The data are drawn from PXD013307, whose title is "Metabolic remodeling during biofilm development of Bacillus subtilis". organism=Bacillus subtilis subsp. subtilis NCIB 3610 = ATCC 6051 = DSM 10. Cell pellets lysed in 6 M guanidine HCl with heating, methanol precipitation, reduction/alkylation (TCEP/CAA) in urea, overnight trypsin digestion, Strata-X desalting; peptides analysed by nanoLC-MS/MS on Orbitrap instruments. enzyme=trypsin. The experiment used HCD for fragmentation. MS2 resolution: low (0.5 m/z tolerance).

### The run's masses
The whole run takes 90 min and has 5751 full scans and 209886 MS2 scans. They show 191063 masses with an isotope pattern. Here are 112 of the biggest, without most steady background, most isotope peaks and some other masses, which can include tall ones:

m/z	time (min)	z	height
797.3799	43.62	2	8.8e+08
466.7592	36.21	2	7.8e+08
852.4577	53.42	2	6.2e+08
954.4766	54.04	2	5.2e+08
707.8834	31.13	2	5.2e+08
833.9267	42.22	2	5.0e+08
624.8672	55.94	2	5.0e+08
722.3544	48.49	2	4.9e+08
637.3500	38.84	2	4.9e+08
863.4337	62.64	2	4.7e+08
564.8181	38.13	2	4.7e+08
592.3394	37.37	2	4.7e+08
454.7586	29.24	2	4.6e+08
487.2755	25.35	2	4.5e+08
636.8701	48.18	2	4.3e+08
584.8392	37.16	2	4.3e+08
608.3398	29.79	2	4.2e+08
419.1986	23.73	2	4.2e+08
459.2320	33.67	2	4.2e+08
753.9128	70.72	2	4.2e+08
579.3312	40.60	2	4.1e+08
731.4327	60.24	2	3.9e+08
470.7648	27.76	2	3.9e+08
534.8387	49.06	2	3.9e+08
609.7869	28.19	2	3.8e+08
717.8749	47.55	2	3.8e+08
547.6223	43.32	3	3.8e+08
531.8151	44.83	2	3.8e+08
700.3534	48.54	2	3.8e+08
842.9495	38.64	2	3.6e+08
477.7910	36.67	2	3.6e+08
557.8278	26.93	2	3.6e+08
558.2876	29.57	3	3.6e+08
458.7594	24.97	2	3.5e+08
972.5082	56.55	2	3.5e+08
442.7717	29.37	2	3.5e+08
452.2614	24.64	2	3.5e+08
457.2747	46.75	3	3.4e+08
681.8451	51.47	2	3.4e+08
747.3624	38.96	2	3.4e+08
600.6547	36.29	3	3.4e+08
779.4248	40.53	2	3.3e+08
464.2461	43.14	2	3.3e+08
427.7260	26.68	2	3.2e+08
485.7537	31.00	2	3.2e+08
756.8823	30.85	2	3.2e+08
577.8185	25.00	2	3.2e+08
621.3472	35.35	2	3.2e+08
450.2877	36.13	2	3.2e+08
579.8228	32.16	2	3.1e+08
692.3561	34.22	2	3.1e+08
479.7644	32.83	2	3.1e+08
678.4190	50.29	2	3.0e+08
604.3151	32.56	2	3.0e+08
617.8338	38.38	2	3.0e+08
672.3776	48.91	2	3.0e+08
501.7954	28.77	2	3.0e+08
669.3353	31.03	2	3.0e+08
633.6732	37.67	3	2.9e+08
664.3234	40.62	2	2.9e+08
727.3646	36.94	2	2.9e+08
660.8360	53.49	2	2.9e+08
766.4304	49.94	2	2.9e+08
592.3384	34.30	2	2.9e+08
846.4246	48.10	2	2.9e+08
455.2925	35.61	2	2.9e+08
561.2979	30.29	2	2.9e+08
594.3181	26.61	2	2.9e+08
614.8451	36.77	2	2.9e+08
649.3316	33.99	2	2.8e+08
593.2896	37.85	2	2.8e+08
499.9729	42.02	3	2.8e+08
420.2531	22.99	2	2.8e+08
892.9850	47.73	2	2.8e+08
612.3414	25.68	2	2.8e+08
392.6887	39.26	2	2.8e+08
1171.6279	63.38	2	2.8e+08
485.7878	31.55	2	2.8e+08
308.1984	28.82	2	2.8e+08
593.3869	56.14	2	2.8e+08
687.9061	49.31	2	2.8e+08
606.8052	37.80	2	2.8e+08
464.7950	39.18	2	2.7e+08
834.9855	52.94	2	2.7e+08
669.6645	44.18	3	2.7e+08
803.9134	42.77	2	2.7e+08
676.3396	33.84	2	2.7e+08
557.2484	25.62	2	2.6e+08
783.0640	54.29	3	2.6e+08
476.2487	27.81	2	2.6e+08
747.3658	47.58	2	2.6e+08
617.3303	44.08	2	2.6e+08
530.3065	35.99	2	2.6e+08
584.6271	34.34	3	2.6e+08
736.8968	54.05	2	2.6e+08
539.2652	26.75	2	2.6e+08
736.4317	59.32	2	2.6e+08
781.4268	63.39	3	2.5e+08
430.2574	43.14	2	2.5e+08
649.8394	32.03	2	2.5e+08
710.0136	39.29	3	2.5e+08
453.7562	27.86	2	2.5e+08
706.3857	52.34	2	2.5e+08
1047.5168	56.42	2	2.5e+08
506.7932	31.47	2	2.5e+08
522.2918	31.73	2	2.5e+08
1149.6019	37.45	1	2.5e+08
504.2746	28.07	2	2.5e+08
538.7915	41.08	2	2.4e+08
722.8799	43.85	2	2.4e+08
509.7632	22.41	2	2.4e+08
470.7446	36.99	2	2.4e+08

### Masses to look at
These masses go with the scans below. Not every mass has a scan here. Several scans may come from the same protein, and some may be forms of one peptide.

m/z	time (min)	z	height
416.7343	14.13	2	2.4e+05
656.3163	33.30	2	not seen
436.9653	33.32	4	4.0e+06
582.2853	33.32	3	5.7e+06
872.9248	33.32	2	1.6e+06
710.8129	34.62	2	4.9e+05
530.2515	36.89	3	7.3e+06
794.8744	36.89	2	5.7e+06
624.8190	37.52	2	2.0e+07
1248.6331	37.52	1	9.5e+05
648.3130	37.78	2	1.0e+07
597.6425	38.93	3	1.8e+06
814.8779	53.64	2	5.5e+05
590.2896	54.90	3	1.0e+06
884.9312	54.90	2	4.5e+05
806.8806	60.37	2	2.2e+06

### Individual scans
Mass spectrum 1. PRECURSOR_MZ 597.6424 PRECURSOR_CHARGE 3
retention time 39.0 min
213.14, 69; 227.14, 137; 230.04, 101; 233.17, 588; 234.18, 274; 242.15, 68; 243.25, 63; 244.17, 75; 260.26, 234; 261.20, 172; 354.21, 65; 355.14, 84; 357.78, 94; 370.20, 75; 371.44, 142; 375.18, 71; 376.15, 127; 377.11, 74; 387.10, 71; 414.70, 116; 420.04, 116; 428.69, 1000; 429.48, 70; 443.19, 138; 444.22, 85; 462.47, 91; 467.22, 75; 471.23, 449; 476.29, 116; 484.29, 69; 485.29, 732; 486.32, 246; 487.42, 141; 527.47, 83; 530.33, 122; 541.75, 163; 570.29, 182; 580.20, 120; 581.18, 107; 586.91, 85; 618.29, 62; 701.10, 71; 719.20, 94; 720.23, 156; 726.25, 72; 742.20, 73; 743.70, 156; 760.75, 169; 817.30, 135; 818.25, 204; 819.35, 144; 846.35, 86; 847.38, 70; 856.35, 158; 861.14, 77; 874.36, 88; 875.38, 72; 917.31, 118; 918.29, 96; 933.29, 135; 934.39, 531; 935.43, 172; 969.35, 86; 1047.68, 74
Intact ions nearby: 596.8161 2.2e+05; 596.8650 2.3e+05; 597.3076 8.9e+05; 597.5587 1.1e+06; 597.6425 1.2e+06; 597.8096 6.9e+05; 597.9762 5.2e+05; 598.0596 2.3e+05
Best match: ASIDRFQVMQEPELK - 98%
Ions assigned: y2-H2O+ at 242.15; a3+ at 244.17; y2+ at 260.26; b4+ at 387.10; y7-H2O++ at 428.69; y12++ at 760.75; y13++ at 817.30; y7+ at 874.36

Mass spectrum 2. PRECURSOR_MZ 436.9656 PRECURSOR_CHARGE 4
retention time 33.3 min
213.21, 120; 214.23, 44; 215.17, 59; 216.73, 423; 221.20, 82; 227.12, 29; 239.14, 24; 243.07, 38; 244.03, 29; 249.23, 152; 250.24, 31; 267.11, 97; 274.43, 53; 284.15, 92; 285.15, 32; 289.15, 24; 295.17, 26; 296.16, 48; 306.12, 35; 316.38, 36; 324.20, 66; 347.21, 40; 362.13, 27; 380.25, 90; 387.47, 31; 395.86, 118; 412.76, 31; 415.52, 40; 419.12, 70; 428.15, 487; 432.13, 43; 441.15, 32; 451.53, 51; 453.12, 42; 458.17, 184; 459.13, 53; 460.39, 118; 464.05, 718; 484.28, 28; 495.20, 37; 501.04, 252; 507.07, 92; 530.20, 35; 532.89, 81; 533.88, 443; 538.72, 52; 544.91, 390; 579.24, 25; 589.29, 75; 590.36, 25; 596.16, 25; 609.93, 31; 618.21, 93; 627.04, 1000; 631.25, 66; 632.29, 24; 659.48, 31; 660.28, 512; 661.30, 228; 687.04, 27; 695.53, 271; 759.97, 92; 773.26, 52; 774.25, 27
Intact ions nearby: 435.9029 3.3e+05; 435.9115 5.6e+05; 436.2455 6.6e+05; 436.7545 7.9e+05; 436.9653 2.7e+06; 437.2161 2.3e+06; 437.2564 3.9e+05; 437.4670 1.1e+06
Best match: ILEHWFENEDTRR - 99%
Ions assigned: y3++ at 216.73; b2+ at 227.12; y6++ at 395.86; y7++ at 460.39; y10+++ at 464.05; y11+++ at 507.07; y8++ at 533.88; y12+++ at 544.91; y9++ at 627.04; y10++ at 695.53; y11++ at 759.97

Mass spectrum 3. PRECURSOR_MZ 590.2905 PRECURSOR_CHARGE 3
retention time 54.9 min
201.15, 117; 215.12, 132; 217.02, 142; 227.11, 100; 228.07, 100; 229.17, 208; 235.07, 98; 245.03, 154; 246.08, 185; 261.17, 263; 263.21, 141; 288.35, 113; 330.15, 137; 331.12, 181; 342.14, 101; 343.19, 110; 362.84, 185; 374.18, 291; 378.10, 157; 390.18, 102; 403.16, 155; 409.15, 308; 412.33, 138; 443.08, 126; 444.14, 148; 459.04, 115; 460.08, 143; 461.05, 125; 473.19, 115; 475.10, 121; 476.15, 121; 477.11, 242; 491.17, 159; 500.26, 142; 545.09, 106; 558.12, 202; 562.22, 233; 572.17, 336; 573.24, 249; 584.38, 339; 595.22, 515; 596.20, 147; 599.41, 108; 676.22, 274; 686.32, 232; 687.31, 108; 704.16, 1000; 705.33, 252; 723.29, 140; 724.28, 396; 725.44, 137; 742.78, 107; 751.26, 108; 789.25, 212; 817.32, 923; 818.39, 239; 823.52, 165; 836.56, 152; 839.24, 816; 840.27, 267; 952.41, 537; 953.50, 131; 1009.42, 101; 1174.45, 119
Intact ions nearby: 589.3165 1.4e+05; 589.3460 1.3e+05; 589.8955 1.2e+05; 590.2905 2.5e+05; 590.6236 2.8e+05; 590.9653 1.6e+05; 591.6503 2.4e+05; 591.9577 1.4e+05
Best match: RMDGMLLLDEWYAR - 99%
Ions assigned: y2-H2O+ at 228.07; y2+ at 246.08; y5++ at 362.84; b3+ at 403.16; y3+ at 409.15; b4-NH3+ at 443.08; b4+ at 460.08; parent-H2O+++ at 584.38; y4+ at 595.22; y4+ isotope at 596.20; a6+ at 676.22; b6+ at 704.16; b6+ isotope at 705.33; y5+ at 724.28; y5+ isotope at 725.44; b7+ at 817.32; b7+ isotope at 818.39; y6+ at 839.24; y6+ isotope at 840.27; y7+ at 952.41; y7+ isotope at 953.50; b10+ at 1174.45

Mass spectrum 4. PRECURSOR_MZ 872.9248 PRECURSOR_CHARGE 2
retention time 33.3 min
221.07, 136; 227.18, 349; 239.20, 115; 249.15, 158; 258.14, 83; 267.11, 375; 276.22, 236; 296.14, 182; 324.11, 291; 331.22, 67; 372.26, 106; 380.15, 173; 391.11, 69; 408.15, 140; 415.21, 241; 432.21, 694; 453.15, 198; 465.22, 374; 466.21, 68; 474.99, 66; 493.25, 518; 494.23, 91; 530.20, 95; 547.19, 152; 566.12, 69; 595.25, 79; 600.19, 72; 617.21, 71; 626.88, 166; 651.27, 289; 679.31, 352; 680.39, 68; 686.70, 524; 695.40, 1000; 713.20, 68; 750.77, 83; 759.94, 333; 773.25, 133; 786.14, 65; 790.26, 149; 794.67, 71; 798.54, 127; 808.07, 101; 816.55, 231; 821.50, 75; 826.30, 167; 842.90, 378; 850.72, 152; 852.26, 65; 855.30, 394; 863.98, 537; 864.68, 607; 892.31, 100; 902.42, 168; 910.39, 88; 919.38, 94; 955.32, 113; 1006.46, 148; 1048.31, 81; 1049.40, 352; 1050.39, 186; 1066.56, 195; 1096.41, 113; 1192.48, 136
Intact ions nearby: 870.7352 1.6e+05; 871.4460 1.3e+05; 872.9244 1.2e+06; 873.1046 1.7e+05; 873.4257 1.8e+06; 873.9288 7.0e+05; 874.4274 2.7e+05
The same neutral mass as scan 2, at another charge and at about the same time. Shared peaks include that scan's b2+, y9++, y10++ and y11++.
Best match: ILEHWFENEDTRR - 99%
Ions assigned: b2+ at 227.18; y2+ at 331.22; y3-NH3+ at 415.21; y3+ at 432.21; a4+ at 465.22; b4+ at 493.25; b4+ isotope at 494.23; y4-NH3+ at 530.20; y4+ at 547.19; y9++ at 626.88; a5+ at 651.27; b5+ at 679.31; b5+ isotope at 680.39; y10++ at 695.40; y11++ at 759.94; y6+ at 790.26; y12++ at 816.55; b6+ at 826.30; parent-H2O++ at 863.98; y7-NH3+ at 902.42; y7+ at 919.38; b7+ at 955.32; y8-NH3+ at 1049.40; y8-NH3+ isotope at 1050.39; y8+ at 1066.56

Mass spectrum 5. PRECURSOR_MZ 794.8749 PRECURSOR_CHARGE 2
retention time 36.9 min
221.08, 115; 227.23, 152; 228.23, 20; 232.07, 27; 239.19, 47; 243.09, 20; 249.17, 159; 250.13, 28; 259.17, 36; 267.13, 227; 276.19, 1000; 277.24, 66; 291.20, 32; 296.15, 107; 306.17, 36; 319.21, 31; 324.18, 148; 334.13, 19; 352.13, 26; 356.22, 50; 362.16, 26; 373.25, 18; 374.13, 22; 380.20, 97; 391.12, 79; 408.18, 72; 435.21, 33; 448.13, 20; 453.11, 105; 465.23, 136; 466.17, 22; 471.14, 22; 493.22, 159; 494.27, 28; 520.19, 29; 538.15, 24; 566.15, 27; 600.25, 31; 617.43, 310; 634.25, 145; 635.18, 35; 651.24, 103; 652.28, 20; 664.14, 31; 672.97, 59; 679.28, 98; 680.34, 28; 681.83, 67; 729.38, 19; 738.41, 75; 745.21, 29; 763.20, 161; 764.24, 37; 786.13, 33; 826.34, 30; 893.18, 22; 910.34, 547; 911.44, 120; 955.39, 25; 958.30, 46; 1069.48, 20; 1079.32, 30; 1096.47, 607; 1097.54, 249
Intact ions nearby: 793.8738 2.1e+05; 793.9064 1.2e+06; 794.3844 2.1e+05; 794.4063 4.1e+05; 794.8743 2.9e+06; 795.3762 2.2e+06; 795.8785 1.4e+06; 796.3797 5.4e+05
Compared with scan 2, the neutral mass is about 156.10 Da lighter. The peaks in common include that scan's b2+. Moved by the same mass, divided by the ion's charge: scan 2's y10++ to 617.43 (y9++ here), y11++ to 681.83 (y10++ here).
Best match: ILEHWFENEDTR - 99%
Ions assigned: b2+ at 227.23; y2-NH3+ at 259.17; y2+ at 276.19; b3+ at 356.22; y3-NH3+ at 374.13; y3+ at 391.12; a4+ at 465.23; b4+ at 493.22; b4+ isotope at 494.27; y4+ at 520.19; y9++ at 617.43; y5+ at 634.25; y5+ isotope at 635.18; a5+ at 651.24; b5+ at 679.28; b5+ isotope at 680.34; y10++ at 681.83; y11++ at 738.41; y6-H2O+ at 745.21; y6+ at 763.20; y6+ isotope at 764.24; b6+ at 826.34; y7+ at 910.34; y7+ isotope at 911.44; b7+ at 955.39; b8+ at 1069.48; y8-NH3+ at 1079.32; y8+ at 1096.47; y8+ isotope at 1097.54

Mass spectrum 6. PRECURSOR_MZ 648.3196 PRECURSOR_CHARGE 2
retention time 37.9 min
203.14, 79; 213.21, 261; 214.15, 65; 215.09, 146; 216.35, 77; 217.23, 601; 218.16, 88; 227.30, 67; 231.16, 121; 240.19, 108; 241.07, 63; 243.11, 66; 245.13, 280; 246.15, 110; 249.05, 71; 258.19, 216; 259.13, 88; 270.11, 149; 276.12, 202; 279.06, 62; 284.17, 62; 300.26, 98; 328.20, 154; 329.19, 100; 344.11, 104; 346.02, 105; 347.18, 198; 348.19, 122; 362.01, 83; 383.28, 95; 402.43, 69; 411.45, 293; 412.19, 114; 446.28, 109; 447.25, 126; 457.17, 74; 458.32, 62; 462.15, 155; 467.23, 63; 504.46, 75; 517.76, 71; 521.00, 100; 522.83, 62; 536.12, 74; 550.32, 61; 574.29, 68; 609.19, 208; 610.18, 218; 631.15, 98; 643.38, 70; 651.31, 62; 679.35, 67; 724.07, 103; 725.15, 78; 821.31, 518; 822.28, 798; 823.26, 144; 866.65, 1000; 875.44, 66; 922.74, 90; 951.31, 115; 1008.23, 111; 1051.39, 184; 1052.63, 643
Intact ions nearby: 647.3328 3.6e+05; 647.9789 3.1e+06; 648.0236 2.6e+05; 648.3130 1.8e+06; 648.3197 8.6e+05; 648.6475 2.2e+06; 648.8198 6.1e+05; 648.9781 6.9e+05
Best match: LMTEPDFTSVR - 99%
Ions assigned: a2+ at 217.23; b2+ at 245.13; y3-NH3+ at 344.11; b3+ at 346.02; b4-H2O+ at 457.17; y4+ at 462.15; y5+ at 609.19; y7+ at 821.31; y9+ at 1051.39

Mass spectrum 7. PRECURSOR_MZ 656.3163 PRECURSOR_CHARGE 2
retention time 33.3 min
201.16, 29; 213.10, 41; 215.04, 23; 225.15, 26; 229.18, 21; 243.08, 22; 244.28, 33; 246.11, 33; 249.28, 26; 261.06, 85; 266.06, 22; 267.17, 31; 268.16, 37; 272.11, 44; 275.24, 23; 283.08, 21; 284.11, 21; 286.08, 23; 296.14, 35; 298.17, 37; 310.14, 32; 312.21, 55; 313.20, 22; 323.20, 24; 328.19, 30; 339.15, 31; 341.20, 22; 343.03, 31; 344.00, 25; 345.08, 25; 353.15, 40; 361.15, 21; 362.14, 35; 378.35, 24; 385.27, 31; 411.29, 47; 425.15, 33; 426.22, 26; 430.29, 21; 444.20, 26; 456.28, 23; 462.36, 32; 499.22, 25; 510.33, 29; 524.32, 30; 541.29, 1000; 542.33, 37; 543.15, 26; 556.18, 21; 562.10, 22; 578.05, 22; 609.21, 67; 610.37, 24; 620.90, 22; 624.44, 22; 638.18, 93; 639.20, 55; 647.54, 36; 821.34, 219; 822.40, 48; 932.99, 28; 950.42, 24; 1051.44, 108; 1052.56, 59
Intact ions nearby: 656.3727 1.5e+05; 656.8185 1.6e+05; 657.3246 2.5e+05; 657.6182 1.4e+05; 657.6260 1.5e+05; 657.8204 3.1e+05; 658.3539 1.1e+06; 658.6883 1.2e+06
Against scan 6, the neutral mass is about 15.99 Da heavier. The peaks in common include scan 6's y5+, y7+ and y9+. Shifted by that mass: scan 6's b2+ to 261.06, b3+ to 362.14.
Best match: LM[Oxidation]TEPDFTSVR - 99%
Ions assigned: b2-H2O+ at 243.08; b2+ at 261.06; y3+ at 361.15; b3+ at 362.14; y4-H2O+ at 444.20; y5+ at 609.21; y5+ isotope at 610.37; y7+ at 821.34; y8+ at 950.42; y9+ at 1051.44; y9+ isotope at 1052.56

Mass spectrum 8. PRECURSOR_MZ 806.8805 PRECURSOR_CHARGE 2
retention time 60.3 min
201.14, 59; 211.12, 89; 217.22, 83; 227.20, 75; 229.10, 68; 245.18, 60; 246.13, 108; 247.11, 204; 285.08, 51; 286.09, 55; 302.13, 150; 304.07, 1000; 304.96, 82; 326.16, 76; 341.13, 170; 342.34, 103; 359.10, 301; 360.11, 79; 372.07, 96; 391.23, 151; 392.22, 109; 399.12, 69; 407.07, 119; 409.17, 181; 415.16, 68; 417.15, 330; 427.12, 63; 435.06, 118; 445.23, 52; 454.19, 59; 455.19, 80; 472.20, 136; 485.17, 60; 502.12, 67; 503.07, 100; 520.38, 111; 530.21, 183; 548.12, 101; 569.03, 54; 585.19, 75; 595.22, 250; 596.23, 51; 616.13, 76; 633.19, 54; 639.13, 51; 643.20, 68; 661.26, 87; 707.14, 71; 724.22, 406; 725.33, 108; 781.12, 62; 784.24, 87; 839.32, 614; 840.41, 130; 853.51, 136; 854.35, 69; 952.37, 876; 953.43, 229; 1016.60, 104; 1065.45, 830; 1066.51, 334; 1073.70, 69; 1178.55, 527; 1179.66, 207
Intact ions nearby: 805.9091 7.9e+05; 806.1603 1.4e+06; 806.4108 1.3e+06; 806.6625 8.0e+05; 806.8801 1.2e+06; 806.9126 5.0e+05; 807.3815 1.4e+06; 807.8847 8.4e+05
Against scan 3, the neutral mass is about 156.10 Da lighter. Recurring here: that scan's y2+, y3+, y4+, y5+, y6+ and y7+. Shifted by that mass: scan 3's b3+ to 247.11 (b2+ here), b4+ to 304.07 (b3+ here), b6+ to 548.12 (b5+ here), b7+ to 661.26 (b6+ here).
Best match: MDGMLLLDEWYAR - 99%
Ions assigned: y2+ at 246.13; b2+ at 247.11; b3-H2O+ at 286.09; b3+ at 304.07; y3-H2O+ at 391.23; a4+ at 407.07; y3+ at 409.17; b4-H2O+ at 417.15; b4+ at 435.06; b5-H2O+ at 530.21; b5+ at 548.12; y4+ at 595.22; y4+ isotope at 596.23; a6+ at 633.19; b6-H2O+ at 643.20; b6+ at 661.26; y5+ at 724.22; y5+ isotope at 725.33; y6+ at 839.32; y6+ isotope at 840.41; y7+ at 952.37; y7+ isotope at 953.43; y8+ at 1065.45; y8+ isotope at 1066.51; y9+ at 1178.55; y9+ isotope at 1179.66

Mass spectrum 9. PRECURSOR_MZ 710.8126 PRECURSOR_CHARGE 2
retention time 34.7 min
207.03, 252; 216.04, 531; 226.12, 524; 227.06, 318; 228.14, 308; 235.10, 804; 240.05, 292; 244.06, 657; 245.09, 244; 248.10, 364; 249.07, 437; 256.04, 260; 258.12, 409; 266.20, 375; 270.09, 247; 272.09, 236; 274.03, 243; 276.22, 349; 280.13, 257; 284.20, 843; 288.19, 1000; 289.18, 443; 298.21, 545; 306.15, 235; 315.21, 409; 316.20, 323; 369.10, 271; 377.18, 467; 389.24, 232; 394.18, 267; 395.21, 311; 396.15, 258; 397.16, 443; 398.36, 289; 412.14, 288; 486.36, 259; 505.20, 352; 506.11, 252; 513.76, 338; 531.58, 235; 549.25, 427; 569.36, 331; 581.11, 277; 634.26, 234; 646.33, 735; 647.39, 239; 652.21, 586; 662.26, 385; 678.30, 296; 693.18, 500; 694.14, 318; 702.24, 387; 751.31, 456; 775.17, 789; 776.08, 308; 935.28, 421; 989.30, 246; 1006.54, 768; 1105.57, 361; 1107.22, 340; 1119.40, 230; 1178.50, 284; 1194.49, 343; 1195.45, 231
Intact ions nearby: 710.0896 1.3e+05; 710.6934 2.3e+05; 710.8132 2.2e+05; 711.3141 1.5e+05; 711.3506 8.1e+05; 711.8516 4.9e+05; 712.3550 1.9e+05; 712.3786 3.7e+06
Best match: EWVAC[Carbamidomethyl]IEEDNR - 99%
Ions assigned: y2-NH3+ at 272.09; a2+ at 288.19; b2-H2O+ at 298.21; b3-H2O+ at 397.16; b4+ at 486.36; b5+ or y10++ at 646.33; y5+ at 662.26; parent-H2O++ at 702.24; y6+ at 775.17; y6+ isotope at 776.08; y7+ at 935.28; y8+ at 1006.54; y9+ at 1105.57

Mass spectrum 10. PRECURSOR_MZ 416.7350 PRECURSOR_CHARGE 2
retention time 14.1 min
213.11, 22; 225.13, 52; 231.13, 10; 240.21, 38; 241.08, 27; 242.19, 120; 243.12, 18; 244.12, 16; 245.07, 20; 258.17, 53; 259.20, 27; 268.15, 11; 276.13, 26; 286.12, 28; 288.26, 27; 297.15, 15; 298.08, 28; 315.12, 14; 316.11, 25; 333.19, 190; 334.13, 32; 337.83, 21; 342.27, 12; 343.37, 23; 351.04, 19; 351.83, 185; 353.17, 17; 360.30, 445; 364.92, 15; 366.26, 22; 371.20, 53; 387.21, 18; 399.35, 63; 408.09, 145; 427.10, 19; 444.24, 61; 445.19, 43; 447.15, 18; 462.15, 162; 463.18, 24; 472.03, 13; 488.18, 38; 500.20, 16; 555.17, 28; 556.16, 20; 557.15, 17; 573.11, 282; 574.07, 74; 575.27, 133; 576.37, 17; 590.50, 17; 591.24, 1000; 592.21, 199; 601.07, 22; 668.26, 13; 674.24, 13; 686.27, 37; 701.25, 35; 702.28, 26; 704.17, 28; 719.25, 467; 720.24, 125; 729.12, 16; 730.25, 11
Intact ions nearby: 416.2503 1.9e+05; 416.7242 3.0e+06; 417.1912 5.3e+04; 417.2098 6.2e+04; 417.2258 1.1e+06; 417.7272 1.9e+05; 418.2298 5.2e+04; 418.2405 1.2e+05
Best match: no confident match

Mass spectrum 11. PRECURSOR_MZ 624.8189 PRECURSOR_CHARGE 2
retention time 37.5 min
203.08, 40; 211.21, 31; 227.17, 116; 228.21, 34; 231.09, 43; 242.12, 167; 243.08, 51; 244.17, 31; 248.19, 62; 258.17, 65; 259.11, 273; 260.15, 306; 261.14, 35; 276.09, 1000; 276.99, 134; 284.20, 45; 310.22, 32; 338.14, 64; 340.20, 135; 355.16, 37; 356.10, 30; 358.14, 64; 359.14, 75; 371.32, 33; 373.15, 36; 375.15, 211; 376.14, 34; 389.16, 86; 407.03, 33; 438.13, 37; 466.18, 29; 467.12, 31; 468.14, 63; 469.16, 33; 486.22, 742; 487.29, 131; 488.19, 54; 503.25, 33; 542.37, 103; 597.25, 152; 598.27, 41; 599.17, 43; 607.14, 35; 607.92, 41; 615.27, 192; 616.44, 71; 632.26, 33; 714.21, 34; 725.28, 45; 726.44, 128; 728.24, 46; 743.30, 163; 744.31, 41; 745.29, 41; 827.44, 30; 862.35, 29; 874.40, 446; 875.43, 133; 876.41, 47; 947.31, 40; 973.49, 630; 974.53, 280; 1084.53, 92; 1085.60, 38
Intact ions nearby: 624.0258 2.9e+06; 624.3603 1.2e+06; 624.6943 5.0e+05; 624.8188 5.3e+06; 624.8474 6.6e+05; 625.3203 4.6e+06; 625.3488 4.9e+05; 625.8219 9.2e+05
Best match: FQVMQEPELK - 99%
Ions assigned: y2-H2O+ at 242.12; a2+ at 248.19; b2-H2O+ at 258.17; b2-NH3+ at 259.11; y2+ at 260.15; b2+ at 276.09; b3-NH3+ at 358.14; b3+ at 375.15; b3+ isotope at 376.14; y3+ at 389.16; y4-H2O+ at 468.14; y4+ at 486.22; y4+ isotope at 487.29; y9-H2O++ at 542.37; y5-H2O+ at 597.25; y5+ at 615.27; y5+ isotope at 616.44; y6-H2O+ at 725.28; y6+ at 743.30; y6+ isotope at 744.31; b6-H2O+ at 745.29; y7+ at 874.40; y7+ isotope at 875.43; y8+ at 973.49; y8+ isotope at 974.53; y9-NH3+ or b9-H2O+ at 1084.53

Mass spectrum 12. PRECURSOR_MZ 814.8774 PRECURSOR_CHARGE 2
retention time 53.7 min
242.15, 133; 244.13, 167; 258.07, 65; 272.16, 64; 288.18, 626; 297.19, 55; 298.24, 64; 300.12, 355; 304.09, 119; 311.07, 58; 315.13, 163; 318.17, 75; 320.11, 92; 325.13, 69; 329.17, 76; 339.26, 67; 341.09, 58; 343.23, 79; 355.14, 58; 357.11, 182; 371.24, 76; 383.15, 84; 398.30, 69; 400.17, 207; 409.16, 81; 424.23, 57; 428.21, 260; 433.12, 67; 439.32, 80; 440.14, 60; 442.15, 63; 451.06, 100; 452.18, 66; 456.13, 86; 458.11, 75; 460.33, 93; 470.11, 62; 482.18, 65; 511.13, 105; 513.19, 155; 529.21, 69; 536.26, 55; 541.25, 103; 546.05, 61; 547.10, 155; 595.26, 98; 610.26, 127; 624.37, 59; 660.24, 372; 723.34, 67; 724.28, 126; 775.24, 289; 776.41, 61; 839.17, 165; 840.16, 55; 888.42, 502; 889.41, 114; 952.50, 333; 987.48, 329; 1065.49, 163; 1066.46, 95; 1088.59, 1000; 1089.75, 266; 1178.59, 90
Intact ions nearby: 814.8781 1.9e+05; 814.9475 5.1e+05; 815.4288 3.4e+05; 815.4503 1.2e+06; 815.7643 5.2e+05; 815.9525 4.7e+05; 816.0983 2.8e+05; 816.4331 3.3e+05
Against scan 8, this peptide measures about 15.99 Da heavier. The peaks in common include scan 8's y3+, y4+, y5+, y6+, y7+, y8+ and y9+. Moved by the same mass: scan 8's b3+ to 320.11, b4+ to 451.06.
Best match: M[Oxidation]DGMLLLDEWYAR - 75%; or MDGM[Oxidation]LLLDEWYAR - 15%
Ions assigned (top candidate): b3+ at 320.11; y3+ at 409.16; b4-H2O+ at 433.12; b4+ at 451.06; a5+ at 536.26; b5-H2O+ at 546.05; y4+ at 595.26; y5+ at 724.28; y6+ at 839.17; y6+ isotope at 840.16; y7+ at 952.50; y8+ at 1065.49; y8+ isotope at 1066.46; y9+ at 1178.59

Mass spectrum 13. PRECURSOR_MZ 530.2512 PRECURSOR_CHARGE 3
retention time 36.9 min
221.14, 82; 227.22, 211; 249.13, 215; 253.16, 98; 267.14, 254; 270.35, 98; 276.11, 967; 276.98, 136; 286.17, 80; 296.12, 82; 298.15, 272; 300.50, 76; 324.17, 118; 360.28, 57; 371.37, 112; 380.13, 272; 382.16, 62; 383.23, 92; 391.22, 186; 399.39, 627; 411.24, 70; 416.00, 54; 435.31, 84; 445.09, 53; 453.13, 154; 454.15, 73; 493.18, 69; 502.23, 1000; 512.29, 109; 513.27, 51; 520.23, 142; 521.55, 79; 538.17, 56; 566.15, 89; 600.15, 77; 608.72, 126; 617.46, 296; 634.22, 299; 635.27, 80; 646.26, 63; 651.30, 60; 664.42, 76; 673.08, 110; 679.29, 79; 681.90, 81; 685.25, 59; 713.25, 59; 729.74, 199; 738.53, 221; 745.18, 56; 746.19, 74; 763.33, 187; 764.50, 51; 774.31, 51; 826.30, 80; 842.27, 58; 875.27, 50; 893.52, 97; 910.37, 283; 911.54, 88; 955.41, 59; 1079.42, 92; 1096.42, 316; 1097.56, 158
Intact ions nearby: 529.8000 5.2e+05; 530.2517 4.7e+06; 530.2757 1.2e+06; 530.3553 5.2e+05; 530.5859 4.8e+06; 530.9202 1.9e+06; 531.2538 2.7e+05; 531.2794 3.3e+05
Same neutral mass as scan 5, at another charge and at about the same time. Shared peaks include that scan's y4+, y5+, y6+, y7+, y8+, y9++, y10++ and y11++.
Best match: ILEHWFENEDTR - 99%
Ions assigned: b2+ at 227.22; y2+ at 276.11; y6++ at 382.16; y3+ at 391.22; b4+ at 493.18; y4-H2O+ at 502.23; y4+ at 520.23; y9++ at 617.46; y5+ at 634.22; y5+ isotope at 635.27; b5+ at 679.29; y10++ at 681.90; y11++ at 738.53; y6+ at 763.33; y6+ isotope at 764.50; b6+ at 826.30; y7+ at 910.37; y7+ isotope at 911.54; b7+ at 955.41; y8-NH3+ at 1079.42; y8+ at 1096.42; y8+ isotope at 1097.56

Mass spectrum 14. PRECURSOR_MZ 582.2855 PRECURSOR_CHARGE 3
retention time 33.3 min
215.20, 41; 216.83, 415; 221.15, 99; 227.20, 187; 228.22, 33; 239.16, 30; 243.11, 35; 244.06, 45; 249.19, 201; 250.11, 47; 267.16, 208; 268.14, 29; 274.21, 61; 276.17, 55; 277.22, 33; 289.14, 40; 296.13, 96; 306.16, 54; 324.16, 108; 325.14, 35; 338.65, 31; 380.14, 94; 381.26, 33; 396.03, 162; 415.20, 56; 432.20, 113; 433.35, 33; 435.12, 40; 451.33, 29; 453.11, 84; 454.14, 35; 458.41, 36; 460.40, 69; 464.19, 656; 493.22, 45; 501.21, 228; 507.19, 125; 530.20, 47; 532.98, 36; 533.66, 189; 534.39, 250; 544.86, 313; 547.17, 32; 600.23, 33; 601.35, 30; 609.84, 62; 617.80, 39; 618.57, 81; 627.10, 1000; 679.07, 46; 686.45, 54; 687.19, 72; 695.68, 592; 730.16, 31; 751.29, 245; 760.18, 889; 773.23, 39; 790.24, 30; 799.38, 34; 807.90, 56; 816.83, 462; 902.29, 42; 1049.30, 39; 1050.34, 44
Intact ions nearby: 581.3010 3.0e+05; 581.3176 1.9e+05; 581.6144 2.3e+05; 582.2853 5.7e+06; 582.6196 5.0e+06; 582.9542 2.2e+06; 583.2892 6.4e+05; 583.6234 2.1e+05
The same neutral mass as scan 4, at another charge and at about the same time. Recurring here: scan 4's b4+, y3+, y4+, y6+, y9++, y10++, y11++ and y12++.
Best match: ILEHWFENEDTRR - 99%
Ions assigned: y3++ at 216.83; b2+ at 227.20; y6++ at 396.03; y3-NH3+ at 415.20; y3+ at 432.20; y3+ isotope at 433.35; y7++ at 460.40; y10+++ at 464.19; b4+ at 493.22; y11+++ at 507.19; y8++ at 533.66; y12+++ at 544.86; y4+ at 547.17; y9++ at 627.10; y10++ at 695.68; y11-NH3++ or y11-H2O++ at 751.29; y11++ at 760.18; y6+ at 790.24; y12++ at 816.83

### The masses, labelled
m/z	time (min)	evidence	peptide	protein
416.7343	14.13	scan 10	unlabelled	-
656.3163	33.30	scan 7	LM[Oxidation]TEPDFTSVR	yfmK
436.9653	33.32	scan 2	ILEHWFENEDTRR	yfmK
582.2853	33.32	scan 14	ILEHWFENEDTRR	yfmK
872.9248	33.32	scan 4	ILEHWFENEDTRR	yfmK
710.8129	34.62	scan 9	EWVAC[Carbamidomethyl]IEEDNR	yfmK
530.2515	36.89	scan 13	ILEHWFENEDTR	yfmK
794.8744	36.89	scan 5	ILEHWFENEDTR	yfmK
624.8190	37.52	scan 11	FQVMQEPELK	yfmK
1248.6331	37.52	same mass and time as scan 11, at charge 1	FQVMQEPELK	yfmK
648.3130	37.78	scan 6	LMTEPDFTSVR	yfmK
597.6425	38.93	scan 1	ASIDRFQVMQEPELK	yfmK
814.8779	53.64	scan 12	M[Oxidation]DGMLLLDEWYAR (site uncertain)	yfmK
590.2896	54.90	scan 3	RMDGMLLLDEWYAR	yfmK
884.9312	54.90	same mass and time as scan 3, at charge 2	RMDGMLLLDEWYAR	yfmK
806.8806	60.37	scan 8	MDGMLLLDEWYAR	yfmK

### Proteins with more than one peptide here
- Scans 1, 2, 3, 4, 5, 6, 7, 8, 9, 11, 12, 13 and 14: 8 peptides of Uncharacterized N-acetyltransferase YfmK (yfmK, O34536). These scans cover residues 2-43 and 97-118 of its 148 residues.